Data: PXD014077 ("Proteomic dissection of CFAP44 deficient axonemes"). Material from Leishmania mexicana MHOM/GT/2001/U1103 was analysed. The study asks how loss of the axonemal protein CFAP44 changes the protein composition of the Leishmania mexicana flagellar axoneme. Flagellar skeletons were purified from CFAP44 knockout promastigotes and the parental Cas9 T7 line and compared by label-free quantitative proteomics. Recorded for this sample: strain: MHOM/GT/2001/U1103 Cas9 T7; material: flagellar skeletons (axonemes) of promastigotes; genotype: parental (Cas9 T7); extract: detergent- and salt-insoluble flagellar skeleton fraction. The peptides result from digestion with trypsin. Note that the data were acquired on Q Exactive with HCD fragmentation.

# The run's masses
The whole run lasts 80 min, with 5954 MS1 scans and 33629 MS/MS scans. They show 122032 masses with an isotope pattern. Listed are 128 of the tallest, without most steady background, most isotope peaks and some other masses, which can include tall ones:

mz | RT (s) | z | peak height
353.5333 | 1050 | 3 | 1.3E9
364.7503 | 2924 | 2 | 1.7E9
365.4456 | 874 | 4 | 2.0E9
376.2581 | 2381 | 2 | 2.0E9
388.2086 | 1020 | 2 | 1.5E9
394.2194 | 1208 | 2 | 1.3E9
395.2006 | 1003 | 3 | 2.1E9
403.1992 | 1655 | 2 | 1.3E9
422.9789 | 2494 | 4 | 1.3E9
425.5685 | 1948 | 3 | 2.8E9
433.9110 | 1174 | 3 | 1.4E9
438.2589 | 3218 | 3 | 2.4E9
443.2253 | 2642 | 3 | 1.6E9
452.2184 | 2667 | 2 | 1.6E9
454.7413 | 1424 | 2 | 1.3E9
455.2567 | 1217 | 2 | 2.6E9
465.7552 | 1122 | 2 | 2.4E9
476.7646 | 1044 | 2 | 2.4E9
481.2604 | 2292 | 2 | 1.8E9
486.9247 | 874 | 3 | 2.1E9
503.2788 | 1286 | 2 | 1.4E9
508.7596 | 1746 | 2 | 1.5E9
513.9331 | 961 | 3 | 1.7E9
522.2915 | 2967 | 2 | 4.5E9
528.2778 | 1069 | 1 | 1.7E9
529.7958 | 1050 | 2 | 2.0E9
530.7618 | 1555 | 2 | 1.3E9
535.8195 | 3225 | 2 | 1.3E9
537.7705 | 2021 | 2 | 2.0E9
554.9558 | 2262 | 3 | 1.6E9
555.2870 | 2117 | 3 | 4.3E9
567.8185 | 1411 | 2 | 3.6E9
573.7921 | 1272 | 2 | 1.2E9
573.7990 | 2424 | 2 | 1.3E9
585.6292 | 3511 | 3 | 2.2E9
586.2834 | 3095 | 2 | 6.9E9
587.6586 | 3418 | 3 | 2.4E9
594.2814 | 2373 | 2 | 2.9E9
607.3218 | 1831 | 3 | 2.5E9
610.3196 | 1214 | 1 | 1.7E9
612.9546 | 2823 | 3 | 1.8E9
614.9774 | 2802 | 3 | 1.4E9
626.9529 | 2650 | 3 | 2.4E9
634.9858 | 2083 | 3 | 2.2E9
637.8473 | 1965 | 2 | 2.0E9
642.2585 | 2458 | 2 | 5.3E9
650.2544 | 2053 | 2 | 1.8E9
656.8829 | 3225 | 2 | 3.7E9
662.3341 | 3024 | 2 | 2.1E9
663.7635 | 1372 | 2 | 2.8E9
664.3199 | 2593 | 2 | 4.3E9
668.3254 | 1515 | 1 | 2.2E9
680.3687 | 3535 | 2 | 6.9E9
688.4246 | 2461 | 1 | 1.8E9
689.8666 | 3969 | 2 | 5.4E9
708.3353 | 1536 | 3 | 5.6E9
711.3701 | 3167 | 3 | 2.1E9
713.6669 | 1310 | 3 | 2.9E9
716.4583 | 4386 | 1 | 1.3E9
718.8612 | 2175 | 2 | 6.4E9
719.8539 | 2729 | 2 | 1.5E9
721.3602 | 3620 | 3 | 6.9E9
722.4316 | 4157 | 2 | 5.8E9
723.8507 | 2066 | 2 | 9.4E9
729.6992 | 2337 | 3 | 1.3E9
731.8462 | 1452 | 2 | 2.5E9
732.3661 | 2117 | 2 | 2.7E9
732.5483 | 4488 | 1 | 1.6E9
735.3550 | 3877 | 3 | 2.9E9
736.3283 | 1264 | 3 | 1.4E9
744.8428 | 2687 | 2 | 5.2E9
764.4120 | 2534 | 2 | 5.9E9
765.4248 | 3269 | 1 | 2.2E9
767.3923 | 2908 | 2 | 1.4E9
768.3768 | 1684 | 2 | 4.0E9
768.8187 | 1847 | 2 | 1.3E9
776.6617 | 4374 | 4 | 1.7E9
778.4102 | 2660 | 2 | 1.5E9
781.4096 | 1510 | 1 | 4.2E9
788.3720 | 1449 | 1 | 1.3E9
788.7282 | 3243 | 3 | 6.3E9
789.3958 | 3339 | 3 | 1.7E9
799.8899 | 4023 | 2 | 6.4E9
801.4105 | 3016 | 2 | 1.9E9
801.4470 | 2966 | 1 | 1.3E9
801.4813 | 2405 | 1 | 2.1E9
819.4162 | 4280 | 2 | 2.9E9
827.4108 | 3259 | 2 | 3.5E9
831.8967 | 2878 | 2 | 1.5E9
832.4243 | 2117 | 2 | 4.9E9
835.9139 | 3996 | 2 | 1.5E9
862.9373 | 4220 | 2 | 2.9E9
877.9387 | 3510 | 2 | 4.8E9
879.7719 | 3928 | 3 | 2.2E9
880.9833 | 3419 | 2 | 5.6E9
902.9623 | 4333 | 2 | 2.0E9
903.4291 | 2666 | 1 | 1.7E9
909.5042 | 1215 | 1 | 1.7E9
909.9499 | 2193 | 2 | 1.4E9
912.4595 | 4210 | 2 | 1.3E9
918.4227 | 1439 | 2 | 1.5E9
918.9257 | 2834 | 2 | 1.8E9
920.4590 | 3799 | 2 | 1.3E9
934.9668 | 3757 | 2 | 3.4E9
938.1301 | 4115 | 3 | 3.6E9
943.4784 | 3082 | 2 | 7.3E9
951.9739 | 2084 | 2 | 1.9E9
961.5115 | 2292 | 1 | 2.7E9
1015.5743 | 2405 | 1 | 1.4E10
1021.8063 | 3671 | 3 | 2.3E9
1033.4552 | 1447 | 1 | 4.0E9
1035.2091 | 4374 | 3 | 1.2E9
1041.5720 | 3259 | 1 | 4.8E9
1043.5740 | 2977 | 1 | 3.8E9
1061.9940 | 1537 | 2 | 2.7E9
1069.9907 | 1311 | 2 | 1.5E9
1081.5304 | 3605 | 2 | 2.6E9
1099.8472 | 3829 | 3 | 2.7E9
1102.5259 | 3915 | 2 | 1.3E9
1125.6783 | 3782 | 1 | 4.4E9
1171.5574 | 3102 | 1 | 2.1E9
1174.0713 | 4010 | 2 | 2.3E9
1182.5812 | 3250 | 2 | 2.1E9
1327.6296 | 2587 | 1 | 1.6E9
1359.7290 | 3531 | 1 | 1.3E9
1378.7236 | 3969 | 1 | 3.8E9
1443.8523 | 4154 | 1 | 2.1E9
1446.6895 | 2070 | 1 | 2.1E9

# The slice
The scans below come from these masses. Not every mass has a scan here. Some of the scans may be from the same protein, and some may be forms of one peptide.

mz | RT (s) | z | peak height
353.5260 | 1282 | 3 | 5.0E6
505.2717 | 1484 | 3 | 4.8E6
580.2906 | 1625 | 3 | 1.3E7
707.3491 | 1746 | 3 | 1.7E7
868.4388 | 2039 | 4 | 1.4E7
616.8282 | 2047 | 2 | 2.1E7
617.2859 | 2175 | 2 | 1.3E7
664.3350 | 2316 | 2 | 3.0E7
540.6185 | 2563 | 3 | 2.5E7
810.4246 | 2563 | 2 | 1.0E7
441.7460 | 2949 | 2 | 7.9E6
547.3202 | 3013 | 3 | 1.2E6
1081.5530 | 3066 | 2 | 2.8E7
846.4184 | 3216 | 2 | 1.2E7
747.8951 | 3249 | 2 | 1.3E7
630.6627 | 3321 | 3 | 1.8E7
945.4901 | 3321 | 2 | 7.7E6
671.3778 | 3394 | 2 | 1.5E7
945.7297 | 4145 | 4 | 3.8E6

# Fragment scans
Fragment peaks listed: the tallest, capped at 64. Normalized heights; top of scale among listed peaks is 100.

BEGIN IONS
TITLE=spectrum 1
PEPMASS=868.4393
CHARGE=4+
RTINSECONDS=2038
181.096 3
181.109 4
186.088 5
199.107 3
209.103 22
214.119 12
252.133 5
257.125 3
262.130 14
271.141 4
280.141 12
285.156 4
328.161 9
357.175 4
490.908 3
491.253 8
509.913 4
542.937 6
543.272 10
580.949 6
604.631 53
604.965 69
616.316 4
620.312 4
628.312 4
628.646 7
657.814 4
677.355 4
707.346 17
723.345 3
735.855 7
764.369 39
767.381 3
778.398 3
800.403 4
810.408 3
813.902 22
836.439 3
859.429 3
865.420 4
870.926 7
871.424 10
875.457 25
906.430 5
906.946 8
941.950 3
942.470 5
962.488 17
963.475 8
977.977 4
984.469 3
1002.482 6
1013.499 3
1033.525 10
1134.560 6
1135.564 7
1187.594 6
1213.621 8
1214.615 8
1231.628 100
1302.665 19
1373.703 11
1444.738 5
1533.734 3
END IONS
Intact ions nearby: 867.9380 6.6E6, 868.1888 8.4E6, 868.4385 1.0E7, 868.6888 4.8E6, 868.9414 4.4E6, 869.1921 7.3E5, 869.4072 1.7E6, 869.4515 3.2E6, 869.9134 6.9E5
First choice: HAAPATASASHPASGVGGVNAAAAAAAPTASPTSVSTGAR at M+2
Est. probability: 95%
Other candidates: HAAPATASASHPASGVGGVN[+0.9840]AAAAAAAPTASPTSVSTGAR at M+1 (5%)
Deamidation and a 13C precursor both add about 1 Da.
Annotation for the leading candidate: 181.096 = internal PT-H2O | 181.109 = a(2) | 186.088 = internal NA | 199.107 = internal PT | 209.103 = b(2) | 214.119 = internal VN | 257.125 = internal NAA | 262.130 = b(3)-H2O | 271.141 = internal GVN | 280.141 = b(3) | 285.156 = internal VNA | 328.161 = internal GGVN | 357.175 = internal PTAS | 490.908 = b(17) 3+ | 491.253 = y(5) | 509.913 = b(18) 3+ | 542.937 = b(19) 3+ | 543.272 = b(19) 3+ isotope | 580.949 = b(20) 3+ | 604.631 = b(21) 3+ | 604.965 = b(21) 3+ isotope | 616.316 = y(13) 2+ | 620.312 = b(7) | 628.312 = b(22) 3+ | 628.646 = b(22) 3+ isotope | 657.814 = b(15) 2+ | 677.355 = y(7) | 707.346 = b(8) | 735.855 = b(17) 2+ | 764.369 = b(18) 2+ | 813.902 = b(19) 2+ | 865.420 = b(10) | 870.926 = b(20) 2+ | 871.424 = b(20) 2+ isotope | 875.457 = y(9) | 941.950 = b(22) 2+ | 962.488 = y(10) | 984.469 = b(11)-H2O | 1002.482 = b(11) | 1033.525 = y(11) | 1213.621 = y(13)-H2O | 1214.615 = y(13)-H2O isotope | 1231.628 = y(13) | 1302.665 = y(14) | 1373.703 = y(15) | 1444.738 = y(16)

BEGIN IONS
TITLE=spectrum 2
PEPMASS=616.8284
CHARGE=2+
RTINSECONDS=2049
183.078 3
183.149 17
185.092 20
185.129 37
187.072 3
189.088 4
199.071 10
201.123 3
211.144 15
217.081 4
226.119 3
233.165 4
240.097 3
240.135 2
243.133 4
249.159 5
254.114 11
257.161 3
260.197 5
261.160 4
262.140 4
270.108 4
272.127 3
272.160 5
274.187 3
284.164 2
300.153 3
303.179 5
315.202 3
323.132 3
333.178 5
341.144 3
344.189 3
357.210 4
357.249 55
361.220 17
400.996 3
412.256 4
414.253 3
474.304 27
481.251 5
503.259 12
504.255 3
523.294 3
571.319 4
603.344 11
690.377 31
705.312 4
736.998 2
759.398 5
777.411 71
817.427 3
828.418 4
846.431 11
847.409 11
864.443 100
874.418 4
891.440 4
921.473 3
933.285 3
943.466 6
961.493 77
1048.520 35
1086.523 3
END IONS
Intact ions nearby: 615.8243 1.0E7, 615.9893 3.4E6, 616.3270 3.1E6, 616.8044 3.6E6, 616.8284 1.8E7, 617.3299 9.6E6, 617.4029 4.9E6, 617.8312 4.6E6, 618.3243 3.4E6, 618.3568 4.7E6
First choice: ALSPSSSELSVR
Est. probability: 99%
Annotation: 185.092 = internal SP | 185.129 = b(2) | 189.088 = internal SE-CO | 199.071 = internal SE-H2O | 201.123 = internal LS | 217.081 = internal SE | 243.133 = internal EL | 257.161 = y(2)-NH3 | 272.160 = b(3) | 274.187 = y(2) | 344.189 = y(3)-NH3 | 361.220 = y(3) | 474.304 = y(4) | 481.251 = y(9) 2+ | 603.344 = y(5) | 690.377 = y(6) | 759.398 = y(7)-H2O | 777.411 = y(7) | 846.431 = y(8)-H2O | 847.409 = y(8)-NH3 | 864.443 = y(8) | 961.493 = y(9) | 1048.520 = y(10)

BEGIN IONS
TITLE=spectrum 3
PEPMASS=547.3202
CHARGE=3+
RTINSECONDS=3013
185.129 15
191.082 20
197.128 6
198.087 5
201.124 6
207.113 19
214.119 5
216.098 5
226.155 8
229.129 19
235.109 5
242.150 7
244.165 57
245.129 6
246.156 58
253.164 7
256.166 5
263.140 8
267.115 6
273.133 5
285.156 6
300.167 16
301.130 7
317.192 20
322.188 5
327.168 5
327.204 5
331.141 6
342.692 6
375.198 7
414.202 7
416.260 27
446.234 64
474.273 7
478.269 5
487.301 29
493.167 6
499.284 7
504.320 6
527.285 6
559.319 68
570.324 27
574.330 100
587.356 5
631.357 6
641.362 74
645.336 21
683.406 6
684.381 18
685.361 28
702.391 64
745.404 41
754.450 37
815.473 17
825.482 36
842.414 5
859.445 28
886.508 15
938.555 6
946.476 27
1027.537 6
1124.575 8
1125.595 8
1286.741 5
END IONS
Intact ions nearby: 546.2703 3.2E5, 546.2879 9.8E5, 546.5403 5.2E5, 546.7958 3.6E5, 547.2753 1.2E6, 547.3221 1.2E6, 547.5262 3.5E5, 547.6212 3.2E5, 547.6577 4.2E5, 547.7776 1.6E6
First choice: KVEAAAALALQSAVAAR
Est. probability: 99%
Annotation: 185.129 = internal AL | 198.087 = internal QS-H2O | 214.119 = internal AAA | 216.098 = internal QS | 229.129 = y(2)-NH3 | 242.150 = internal LQ | 246.156 = y(2) | 256.166 = internal AAL | 285.156 = internal AAAA | 300.167 = y(3)-NH3 | 317.192 = y(3) | 327.204 = internal AAAL | 342.692 = y(7)-H2O 2+ | 416.260 = y(4) | 487.301 = y(5) | 499.284 = b(5) | 570.324 = b(6) | 574.330 = y(6) | 641.362 = b(7) | 684.381 = y(7)-H2O | 685.361 = y(7)-NH3 | 702.391 = y(7) | 754.450 = b(8) | 815.473 = y(8) | 825.482 = b(9) | 886.508 = y(9) | 938.555 = b(10)

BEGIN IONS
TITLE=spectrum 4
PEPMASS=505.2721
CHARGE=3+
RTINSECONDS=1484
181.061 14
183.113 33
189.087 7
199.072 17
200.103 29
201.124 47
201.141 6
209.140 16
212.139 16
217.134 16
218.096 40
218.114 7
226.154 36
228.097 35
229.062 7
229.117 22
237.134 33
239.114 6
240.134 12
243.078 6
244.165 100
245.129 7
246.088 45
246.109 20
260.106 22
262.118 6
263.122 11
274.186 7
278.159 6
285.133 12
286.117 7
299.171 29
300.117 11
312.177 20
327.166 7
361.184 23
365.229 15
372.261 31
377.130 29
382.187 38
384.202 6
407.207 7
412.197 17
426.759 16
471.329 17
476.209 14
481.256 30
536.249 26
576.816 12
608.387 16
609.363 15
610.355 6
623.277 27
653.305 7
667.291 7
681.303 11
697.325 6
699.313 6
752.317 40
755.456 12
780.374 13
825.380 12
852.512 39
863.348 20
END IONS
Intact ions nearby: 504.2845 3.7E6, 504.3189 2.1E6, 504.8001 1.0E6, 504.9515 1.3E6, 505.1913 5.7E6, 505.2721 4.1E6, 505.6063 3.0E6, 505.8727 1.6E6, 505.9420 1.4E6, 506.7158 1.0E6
First choice: SGTVESTPFHVKPK
Est. probability: 99%
Annotation: 218.114 = a(3) | 226.154 = y(2)-H2O | 228.097 = b(3)-H2O | 244.165 = y(2) | 246.109 = b(3) | 327.166 = b(4)-H2O | 365.229 = internal HVK | 372.261 = y(3) | 382.187 = internal PFH | 384.202 = internal FHV | 426.759 = y(7) 2+ | 471.329 = y(4) | 481.256 = internal PFHV | 608.387 = y(5) | 755.456 = y(6) | 852.512 = y(7)

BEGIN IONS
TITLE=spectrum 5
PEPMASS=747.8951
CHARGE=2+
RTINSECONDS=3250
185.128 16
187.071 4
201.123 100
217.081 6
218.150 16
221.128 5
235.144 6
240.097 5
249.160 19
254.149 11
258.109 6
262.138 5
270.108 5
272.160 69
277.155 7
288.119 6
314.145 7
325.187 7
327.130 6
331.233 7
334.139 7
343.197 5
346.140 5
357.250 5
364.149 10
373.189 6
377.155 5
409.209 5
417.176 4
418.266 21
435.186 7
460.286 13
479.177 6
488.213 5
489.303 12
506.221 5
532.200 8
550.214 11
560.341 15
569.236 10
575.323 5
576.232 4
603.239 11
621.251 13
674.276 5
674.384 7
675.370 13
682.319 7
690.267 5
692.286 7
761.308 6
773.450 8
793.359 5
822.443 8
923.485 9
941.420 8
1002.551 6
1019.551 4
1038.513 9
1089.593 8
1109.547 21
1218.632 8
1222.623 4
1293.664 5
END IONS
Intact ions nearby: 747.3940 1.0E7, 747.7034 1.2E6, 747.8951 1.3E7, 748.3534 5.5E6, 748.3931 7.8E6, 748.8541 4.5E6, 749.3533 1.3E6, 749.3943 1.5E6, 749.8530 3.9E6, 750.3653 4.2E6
First choice: YLESTQVVDALTR
Est. probability: 90%
Annotation: 249.160 = a(2) | 277.155 = b(2) | 460.286 = y(4) | 575.323 = y(5) | 674.384 = y(6) | 773.450 = y(7) | 1002.551 = y(9) | 1089.593 = y(10) | 1218.632 = y(11)
Likely also present: TVAIADTFDAASIAK [z=2] - 201.123 = b(2) | 218.150 = y(2) | 272.160 = b(3) | 331.233 = y(3) | 418.266 = y(4) | 489.303 = y(5) | 560.341 = y(6) | 675.370 = y(7) | 923.485 = y(9) | 1038.513 = y(10) | 1109.547 = y(11) | 1222.623 = y(12) | 1293.664 = y(13)

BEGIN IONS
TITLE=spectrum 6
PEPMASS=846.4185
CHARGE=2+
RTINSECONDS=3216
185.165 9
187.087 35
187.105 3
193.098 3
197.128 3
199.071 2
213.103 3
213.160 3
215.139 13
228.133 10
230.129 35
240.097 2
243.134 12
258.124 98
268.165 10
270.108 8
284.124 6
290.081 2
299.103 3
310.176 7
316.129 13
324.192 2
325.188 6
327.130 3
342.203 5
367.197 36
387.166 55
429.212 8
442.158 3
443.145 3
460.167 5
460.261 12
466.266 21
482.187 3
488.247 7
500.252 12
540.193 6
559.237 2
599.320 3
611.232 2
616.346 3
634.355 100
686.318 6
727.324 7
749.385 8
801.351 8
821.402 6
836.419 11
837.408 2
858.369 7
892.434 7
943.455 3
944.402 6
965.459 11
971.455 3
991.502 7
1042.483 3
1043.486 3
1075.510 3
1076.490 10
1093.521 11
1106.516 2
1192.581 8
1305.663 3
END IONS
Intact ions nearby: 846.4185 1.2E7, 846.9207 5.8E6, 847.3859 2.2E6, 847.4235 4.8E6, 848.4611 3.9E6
First choice: AWELVQESDPAVGYK
Est. probability: 99%
Annotation: 185.165 = internal LV-CO | 213.160 = internal LV | 215.139 = internal EL-CO | 228.133 = internal VQ | 230.129 = a(2) | 243.134 = internal EL | 258.124 = b(2) | 268.165 = internal PAV | 284.124 = internal DPA | 310.176 = y(2) | 316.129 = internal WE | 324.192 = internal ELV-H2O | 325.188 = internal PAVG | 342.203 = internal ELV | 367.197 = y(3) | 387.166 = b(3) | 429.212 = internal WEL | 460.167 = internal QESD | 466.266 = y(4) | 500.252 = b(4) | 599.320 = b(5) | 634.355 = y(6) | 749.385 = y(7) | 836.419 = y(8) | 837.408 = precursor-H2O 2+ | 943.455 = b(8) | 965.459 = y(9) | 1075.510 = y(10)-H2O | 1076.490 = y(10)-NH3 | 1093.521 = y(10) | 1192.581 = y(11) | 1305.663 = y(12)

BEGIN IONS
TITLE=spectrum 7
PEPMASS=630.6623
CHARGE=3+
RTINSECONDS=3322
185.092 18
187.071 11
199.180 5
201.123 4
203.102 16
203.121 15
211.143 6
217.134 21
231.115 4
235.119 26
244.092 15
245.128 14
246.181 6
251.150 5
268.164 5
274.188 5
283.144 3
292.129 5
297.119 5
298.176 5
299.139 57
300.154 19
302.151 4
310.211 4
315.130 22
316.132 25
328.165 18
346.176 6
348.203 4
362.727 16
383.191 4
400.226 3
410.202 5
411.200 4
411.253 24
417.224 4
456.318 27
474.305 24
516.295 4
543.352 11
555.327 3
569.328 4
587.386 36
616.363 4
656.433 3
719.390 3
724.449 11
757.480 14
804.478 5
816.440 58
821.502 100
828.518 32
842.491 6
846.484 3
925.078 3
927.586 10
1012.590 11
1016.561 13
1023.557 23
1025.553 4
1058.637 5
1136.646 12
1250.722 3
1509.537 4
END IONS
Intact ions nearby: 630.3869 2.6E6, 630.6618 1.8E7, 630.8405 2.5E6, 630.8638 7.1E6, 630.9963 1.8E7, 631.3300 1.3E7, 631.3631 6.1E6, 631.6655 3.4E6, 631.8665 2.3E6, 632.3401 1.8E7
First choice: YYQDALISDPHLSIVR
Est. probability: 90%
Annotation: 274.188 = y(2) | 299.139 = a(2) | 300.154 = internal DAL | 315.130 = internal QDA | 348.203 = internal PHL | 362.727 = y(6) 2+ | 411.253 = y(7) 2+ | 474.305 = y(4) | 587.386 = y(5) | 616.363 = y(11)-H2O 2+ | 724.449 = y(6) | 804.478 = y(7)-NH3 | 821.502 = y(7) | 1023.557 = y(9) | 1136.646 = y(10)

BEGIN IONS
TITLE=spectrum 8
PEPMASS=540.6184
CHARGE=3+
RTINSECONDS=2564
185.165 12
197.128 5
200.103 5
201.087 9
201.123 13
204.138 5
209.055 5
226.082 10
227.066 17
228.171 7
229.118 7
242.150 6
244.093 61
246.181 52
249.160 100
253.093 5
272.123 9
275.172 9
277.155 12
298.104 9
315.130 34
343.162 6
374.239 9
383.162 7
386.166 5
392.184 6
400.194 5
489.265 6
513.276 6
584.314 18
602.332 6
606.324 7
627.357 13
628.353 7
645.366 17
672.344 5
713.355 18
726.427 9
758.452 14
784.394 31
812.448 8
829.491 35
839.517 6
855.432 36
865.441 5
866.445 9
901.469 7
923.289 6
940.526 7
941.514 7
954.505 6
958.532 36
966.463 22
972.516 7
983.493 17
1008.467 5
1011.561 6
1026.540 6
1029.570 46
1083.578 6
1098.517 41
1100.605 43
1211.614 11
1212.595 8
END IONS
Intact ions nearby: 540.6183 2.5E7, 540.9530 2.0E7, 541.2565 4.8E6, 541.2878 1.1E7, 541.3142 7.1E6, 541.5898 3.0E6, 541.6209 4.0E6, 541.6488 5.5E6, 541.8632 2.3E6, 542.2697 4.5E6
First choice: YLDQAAEAIRQDVK
Est. probability: 99%
Annotation: 200.103 = internal QA | 201.087 = internal AE | 201.123 = internal LD-CO | 228.171 = y(2)-H2O | 229.118 = internal LD | 244.093 = internal DQ | 246.181 = y(2) | 249.160 = a(2) | 272.123 = internal AAE | 277.155 = b(2) | 315.130 = internal DQA | 343.162 = internal QDV | 386.166 = internal DQAA | 392.184 = b(3) | 400.194 = internal RQD | 489.265 = y(4) | 513.276 = internal IRQD | 606.324 = y(11)-NH3 2+ | 627.357 = y(5)-H2O | 645.366 = y(5) | 672.344 = y(12) 2+ | 758.452 = y(6) | 829.491 = y(7) | 940.526 = y(8)-H2O | 941.514 = y(8)-NH3 | 958.532 = y(8) | 1011.561 = y(9)-H2O | 1029.570 = y(9) | 1083.578 = y(10)-NH3 | 1100.605 = y(10)

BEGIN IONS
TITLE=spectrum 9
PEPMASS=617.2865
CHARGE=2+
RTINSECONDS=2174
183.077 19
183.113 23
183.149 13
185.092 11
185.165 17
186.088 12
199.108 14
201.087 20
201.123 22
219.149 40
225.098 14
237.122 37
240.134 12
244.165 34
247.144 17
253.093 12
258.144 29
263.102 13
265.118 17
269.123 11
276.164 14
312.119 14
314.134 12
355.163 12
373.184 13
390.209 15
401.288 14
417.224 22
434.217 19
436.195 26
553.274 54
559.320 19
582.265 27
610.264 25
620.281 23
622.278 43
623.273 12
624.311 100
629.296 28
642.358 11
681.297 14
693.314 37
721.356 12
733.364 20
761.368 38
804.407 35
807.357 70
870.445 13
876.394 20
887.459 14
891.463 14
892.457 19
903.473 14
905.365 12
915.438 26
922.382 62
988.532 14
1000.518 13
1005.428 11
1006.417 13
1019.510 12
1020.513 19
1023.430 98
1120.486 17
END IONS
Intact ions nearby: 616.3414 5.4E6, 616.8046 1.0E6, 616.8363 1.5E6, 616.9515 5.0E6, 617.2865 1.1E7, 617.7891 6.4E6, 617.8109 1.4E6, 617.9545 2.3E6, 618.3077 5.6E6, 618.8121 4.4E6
First choice: LPTDNAWC[+57.0215]TR
Est. probability: 99%
Annotation: 183.149 = a(2) | 276.164 = y(2) | 314.134 = internal PTD | 436.195 = y(3) | 622.278 = y(4) | 693.314 = y(5) | 807.357 = y(6) | 905.365 = y(7)-NH3 | 922.382 = y(7) | 1005.428 = y(8)-H2O | 1023.430 = y(8) | 1120.486 = y(9)

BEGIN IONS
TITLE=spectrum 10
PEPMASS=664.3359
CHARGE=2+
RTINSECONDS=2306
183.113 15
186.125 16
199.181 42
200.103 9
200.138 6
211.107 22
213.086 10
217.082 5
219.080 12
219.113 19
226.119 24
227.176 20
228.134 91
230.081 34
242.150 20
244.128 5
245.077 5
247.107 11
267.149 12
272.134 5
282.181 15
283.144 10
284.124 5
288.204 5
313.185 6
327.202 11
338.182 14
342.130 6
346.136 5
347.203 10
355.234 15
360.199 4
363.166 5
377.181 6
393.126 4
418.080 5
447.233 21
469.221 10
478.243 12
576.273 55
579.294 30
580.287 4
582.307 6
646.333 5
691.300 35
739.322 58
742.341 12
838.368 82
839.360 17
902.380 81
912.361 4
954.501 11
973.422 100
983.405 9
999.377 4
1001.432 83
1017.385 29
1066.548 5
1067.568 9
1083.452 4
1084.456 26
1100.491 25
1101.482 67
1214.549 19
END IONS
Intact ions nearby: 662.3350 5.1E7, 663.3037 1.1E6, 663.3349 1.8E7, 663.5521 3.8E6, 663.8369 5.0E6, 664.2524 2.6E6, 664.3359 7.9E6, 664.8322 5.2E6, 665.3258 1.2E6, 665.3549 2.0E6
First choice: ILQAYC[+57.0215]TMATR
Est. probability: 90%
Annotation: 199.181 = a(2) | 227.176 = b(2) | 313.185 = internal LQA | 347.203 = y(3) | 355.234 = b(3) | 363.166 = internal QAY | 393.126 = internal C[+57.0215]TM | 478.243 = y(4) | 579.294 = y(5) | 739.322 = y(6) | 902.380 = y(7) | 973.422 = y(8) | 1084.456 = y(9)-NH3 | 1101.482 = y(9)
Likely also present: INVYFDESAGGR [z=2] - 228.134 = b(2) | 327.202 = b(3) | 360.199 = y(4) | 447.233 = y(5) | 576.273 = y(6) | 691.300 = y(7) | 838.368 = y(8) | 1001.432 = y(9) | 1214.549 = y(11)

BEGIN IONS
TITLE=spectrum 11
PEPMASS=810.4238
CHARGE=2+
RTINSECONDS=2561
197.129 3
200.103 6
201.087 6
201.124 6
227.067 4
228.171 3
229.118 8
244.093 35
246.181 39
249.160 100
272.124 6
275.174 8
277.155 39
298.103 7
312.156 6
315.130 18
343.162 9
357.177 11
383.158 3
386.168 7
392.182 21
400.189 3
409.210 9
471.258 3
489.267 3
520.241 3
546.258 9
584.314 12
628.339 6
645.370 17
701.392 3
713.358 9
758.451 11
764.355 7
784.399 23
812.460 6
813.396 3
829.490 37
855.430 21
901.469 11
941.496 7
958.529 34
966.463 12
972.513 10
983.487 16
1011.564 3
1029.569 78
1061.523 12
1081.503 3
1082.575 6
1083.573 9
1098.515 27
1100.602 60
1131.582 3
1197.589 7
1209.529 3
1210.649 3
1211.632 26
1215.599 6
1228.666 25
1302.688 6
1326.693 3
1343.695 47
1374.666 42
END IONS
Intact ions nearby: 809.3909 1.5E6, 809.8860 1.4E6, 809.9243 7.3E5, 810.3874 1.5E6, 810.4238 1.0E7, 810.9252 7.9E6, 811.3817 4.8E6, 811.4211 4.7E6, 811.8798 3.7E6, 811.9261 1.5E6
Same neutral mass as scan 8, at another charge and at about the same time. Recurring here: that scan's y(2), y(4), y(5), y(6), y(7), y(8), y(9) and y(10).
First choice: YLDQAAEAIRQDVK
Est. probability: 99%
Annotation: 200.103 = internal QA | 201.087 = internal AE | 201.124 = internal LD-CO | 228.171 = y(2)-H2O | 229.118 = internal LD | 244.093 = internal DQ | 246.181 = y(2) | 249.160 = a(2) | 272.124 = internal AAE | 277.155 = b(2) | 315.130 = internal DQA | 343.162 = internal QDV | 357.177 = internal LDQ | 386.168 = internal DQAA | 392.182 = b(3) | 471.258 = y(4)-H2O | 489.267 = y(4) | 520.241 = b(4) | 628.339 = y(5)-NH3 | 645.370 = y(5) | 758.451 = y(6) | 812.460 = y(7)-NH3 | 829.490 = y(7) | 958.529 = y(8) | 1011.564 = y(9)-H2O | 1029.569 = y(9) | 1083.573 = y(10)-NH3 | 1100.602 = y(10) | 1131.582 = b(10) | 1210.649 = y(11)-H2O | 1211.632 = y(11)-NH3 | 1228.666 = y(11) | 1343.695 = y(12) | 1374.666 = b(12)

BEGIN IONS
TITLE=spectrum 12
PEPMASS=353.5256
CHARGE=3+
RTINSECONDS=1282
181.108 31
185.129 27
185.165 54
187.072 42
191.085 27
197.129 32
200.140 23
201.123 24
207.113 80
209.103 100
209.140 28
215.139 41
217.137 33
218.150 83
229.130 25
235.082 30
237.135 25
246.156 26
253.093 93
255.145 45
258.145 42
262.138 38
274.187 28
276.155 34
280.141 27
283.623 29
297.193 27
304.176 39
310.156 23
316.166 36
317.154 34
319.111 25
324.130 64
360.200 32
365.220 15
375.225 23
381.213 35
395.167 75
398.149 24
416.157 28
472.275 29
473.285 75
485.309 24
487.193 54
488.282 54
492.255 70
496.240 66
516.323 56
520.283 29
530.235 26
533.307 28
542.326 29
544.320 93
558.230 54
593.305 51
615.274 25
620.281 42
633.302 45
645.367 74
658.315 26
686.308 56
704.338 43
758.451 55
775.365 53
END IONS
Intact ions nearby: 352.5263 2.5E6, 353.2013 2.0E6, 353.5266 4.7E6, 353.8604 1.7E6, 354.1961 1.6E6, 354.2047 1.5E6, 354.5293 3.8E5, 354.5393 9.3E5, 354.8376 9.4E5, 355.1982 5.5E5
First choice: ALVAAHDYAK
Est. probability: 99%
Annotation: 185.129 = b(2) | 200.140 = y(2)-H2O | 201.123 = y(2)-NH3 | 218.150 = y(2) | 317.154 = y(5) 2+ | 381.213 = y(3) | 496.240 = y(4) | 633.302 = y(5) | 704.338 = y(6) | 775.365 = y(7)

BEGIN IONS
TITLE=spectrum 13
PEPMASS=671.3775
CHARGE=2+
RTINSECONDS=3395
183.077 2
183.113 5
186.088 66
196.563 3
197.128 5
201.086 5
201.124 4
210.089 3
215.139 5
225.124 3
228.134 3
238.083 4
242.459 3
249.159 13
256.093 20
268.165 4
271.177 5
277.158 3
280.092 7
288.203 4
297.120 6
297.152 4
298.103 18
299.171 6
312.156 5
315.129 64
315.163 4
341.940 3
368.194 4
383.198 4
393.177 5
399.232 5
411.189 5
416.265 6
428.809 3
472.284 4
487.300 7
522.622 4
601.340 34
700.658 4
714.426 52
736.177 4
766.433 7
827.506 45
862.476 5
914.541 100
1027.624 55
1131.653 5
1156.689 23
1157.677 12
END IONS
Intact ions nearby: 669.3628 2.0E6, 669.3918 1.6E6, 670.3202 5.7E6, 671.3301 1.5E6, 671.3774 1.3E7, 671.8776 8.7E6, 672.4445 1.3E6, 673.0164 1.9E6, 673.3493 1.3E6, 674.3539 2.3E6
First choice: NAELSLLNAQLR
Est. probability: 99%
Annotation: 183.077 = internal AE-H2O | 183.113 = internal LS-H2O | 186.088 = b(2) | 201.086 = internal AE | 201.124 = internal LS | 228.134 = internal LN | 271.177 = y(2)-NH3 | 288.203 = y(2) | 297.120 = b(3)-H2O | 298.103 = b(3)-NH3 | 299.171 = internal LNA | 315.129 = b(3) | 399.232 = y(3)-NH3 | 411.189 = b(4)-NH3 | 416.265 = y(3) | 487.300 = y(4) | 601.340 = y(5) | 714.426 = y(6) | 827.506 = y(7) | 914.541 = y(8) | 1027.624 = y(9)

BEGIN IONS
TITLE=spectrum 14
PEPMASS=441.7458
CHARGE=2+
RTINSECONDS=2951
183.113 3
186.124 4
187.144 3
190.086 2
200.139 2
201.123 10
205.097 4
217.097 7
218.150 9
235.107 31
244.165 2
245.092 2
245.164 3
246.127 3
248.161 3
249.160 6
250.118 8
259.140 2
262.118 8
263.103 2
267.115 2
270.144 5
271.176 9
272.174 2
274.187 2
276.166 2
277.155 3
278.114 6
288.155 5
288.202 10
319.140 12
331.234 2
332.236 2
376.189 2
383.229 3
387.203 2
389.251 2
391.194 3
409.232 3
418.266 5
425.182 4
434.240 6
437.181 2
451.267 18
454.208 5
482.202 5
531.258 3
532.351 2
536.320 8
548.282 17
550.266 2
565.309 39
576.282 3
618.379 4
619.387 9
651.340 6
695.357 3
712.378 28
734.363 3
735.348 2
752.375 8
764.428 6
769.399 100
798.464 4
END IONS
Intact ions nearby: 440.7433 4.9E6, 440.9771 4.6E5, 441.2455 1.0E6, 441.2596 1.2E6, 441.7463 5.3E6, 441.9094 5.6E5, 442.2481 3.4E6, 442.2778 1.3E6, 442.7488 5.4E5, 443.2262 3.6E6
First choice: LGFNYLR
Est. probability: 99%
Annotation: 205.097 = internal GF | 249.160 = internal YL-CO | 250.118 = internal NY-CO | 262.118 = internal FN | 271.176 = y(2)-NH3 | 277.155 = internal YL | 278.114 = internal NY | 288.202 = y(2) | 319.140 = internal GFN | 391.194 = internal NYL | 425.182 = internal FNY | 434.240 = y(3)-NH3 | 451.267 = y(3) | 482.202 = internal GFNY | 548.282 = y(4)-NH3 | 565.309 = y(4) | 695.357 = y(5)-NH3 | 712.378 = y(5) | 752.375 = y(6)-NH3 | 769.399 = y(6)

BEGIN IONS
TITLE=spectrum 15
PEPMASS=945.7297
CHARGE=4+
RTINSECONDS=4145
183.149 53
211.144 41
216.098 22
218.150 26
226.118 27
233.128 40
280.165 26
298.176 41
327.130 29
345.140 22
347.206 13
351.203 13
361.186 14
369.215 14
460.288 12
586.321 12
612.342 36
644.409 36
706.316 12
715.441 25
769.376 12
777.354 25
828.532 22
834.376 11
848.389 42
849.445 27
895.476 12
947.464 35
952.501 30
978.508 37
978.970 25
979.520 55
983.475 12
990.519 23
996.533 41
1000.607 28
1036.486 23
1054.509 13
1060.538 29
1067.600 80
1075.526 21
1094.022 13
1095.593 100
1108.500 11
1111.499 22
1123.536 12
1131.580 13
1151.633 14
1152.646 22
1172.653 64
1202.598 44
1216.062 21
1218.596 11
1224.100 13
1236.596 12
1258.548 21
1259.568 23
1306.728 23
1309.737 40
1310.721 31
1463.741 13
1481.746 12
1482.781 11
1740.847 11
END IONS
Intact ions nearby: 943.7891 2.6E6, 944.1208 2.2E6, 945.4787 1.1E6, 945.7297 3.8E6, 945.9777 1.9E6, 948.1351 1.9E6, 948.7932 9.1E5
First choice: VLRDQPWTVPLSAQGTADTGSDGDHGDTALAALLTAR at M+3
Est. probability: 90%
Annotation: 280.165 = internal TVP-H2O | 298.176 = internal TVP | 345.140 = internal GTAD | 347.206 = y(3) | 369.215 = internal PLSA | 460.288 = y(4) | 612.342 = b(5) | 644.409 = y(6) | 715.441 = y(7) | 828.532 = y(8) | 895.476 = b(7) | 978.508 = b(8)-H2O | 978.970 = y(20) 2+ | 979.520 = b(8)-H2O isotope | 996.533 = b(8) | 1000.607 = y(10) | 1067.600 = a(9) | 1095.593 = b(9) | 1172.653 = y(12) | 1236.596 = y(26) 2+ | 1309.737 = y(13) | 1463.741 = y(15)-H2O | 1481.746 = y(15) | 1740.847 = y(18)

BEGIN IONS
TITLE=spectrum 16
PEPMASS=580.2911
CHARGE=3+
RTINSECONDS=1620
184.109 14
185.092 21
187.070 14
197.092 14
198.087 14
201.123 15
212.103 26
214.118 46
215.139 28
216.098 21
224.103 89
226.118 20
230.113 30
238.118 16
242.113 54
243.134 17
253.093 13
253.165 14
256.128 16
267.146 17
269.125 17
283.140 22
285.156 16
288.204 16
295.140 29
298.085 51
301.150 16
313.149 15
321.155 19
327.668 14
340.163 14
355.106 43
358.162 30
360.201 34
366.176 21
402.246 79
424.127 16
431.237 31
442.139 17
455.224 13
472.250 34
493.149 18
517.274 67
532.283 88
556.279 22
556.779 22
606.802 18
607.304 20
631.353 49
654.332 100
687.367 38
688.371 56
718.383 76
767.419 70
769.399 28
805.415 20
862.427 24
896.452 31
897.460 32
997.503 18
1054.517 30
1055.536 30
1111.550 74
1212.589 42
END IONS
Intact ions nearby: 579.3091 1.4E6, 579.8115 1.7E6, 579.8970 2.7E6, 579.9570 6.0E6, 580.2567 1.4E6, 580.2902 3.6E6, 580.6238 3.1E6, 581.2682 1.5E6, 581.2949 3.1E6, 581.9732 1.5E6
First choice: GPSAAAATGGTELHDNIR at M+1
Est. probability: 99%
Annotation: 185.092 = internal PS | 198.087 = internal TGG-H2O | 212.103 = internal SAA-H2O | 214.118 = a(3) | 215.139 = internal EL-CO | 216.098 = internal TGG | 224.103 = b(3)-H2O | 230.113 = internal SAA | 238.118 = internal PSA-H2O | 242.113 = b(3) | 243.134 = internal EL | 253.093 = internal HD | 256.128 = internal PSA | 285.156 = a(4) | 288.204 = y(2) | 295.140 = b(4)-H2O | 301.150 = internal SAAA | 313.149 = b(4) | 327.668 = y(5) 2+ | 366.176 = b(5)-H2O | 402.246 = y(3) | 455.224 = b(6) | 517.274 = y(4) | 556.279 = y(10) 2+ | 556.779 = y(10) 2+ isotope | 606.802 = y(11) 2+ | 607.304 = y(11) 2+ isotope | 654.332 = y(5) | 767.419 = y(6) | 896.452 = y(7) | 897.460 = y(7) isotope | 997.503 = y(8) | 1054.517 = y(9) | 1111.550 = y(10) | 1212.589 = y(11)

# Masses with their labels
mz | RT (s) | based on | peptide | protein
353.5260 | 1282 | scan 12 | ALVAAHDYAK | Uncharacterized protein (E9AK37)
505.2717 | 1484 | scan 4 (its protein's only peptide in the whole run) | SGTVESTPFHVKPK | Uncharacterized protein (E9AUZ7) (rests on one peptide)
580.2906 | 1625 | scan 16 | GPSAAAATGGTELHDNIR at M+1 | Uncharacterized protein (E9AK37)
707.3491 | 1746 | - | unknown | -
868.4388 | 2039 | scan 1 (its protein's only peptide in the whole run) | HAAPATASASHPASGVGGVNAAAAAAAPTASPTSVSTGAR at M+2 | Uncharacterized protein (E9AUZ7) (rests on one peptide)
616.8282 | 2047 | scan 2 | ALSPSSSELSVR | Uncharacterized protein (E9AK37)
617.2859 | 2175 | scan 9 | LPTDNAWC[+57.0215]TR | Uncharacterized protein (E9AK37)
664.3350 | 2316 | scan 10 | ILQAYC[+57.0215]TMATR | Uncharacterized protein (E9AK37)
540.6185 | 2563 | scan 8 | YLDQAAEAIRQDVK | Uncharacterized protein (E9AK37)
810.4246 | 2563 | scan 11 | YLDQAAEAIRQDVK | Uncharacterized protein (E9AK37)
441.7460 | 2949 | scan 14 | LGFNYLR | Uncharacterized protein (E9AK37)
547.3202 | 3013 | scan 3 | KVEAAAALALQSAVAAR | Uncharacterized protein (E9AK37)
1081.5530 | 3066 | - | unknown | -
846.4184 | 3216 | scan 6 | AWELVQESDPAVGYK | Uncharacterized protein (E9AK37)
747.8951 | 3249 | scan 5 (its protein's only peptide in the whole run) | YLESTQVVDALTR | c-Myc-binding protein (E9B752) (rests on one peptide)
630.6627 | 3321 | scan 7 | YYQDALISDPHLSIVR | Uncharacterized protein (E9AK37)
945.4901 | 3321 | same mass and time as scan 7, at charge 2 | YYQDALISDPHLSIVR | Uncharacterized protein (E9AK37)
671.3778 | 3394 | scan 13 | NAELSLLNAQLR | Uncharacterized protein (E9AK37)
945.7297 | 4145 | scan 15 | VLRDQPWTVPLSAQGTADTGSDGDHGDTALAALLTAR at M+3 | Uncharacterized protein (E9AK37)

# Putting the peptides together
- Scans 1 and 4: 2 peptides of Uncharacterized protein (LMXM_21_0300, E9AUZ7). These scans cover residues 39-52 and 184-223 of its 242 residues.
- Scans 2, 3, 6, 7, 8, 9, 10, 11, 12, 13, 14, 15 and 16: 12 peptides of Uncharacterized protein (LMXM_04_0550, E9AK37). These scans cover residues 424-435, 450-463, 782-793, 797-806, 810-825, 891-927, 982-998, 1154-1163, 1208-1225, 1243-1253 and 1487-1508 of its 1546 residues.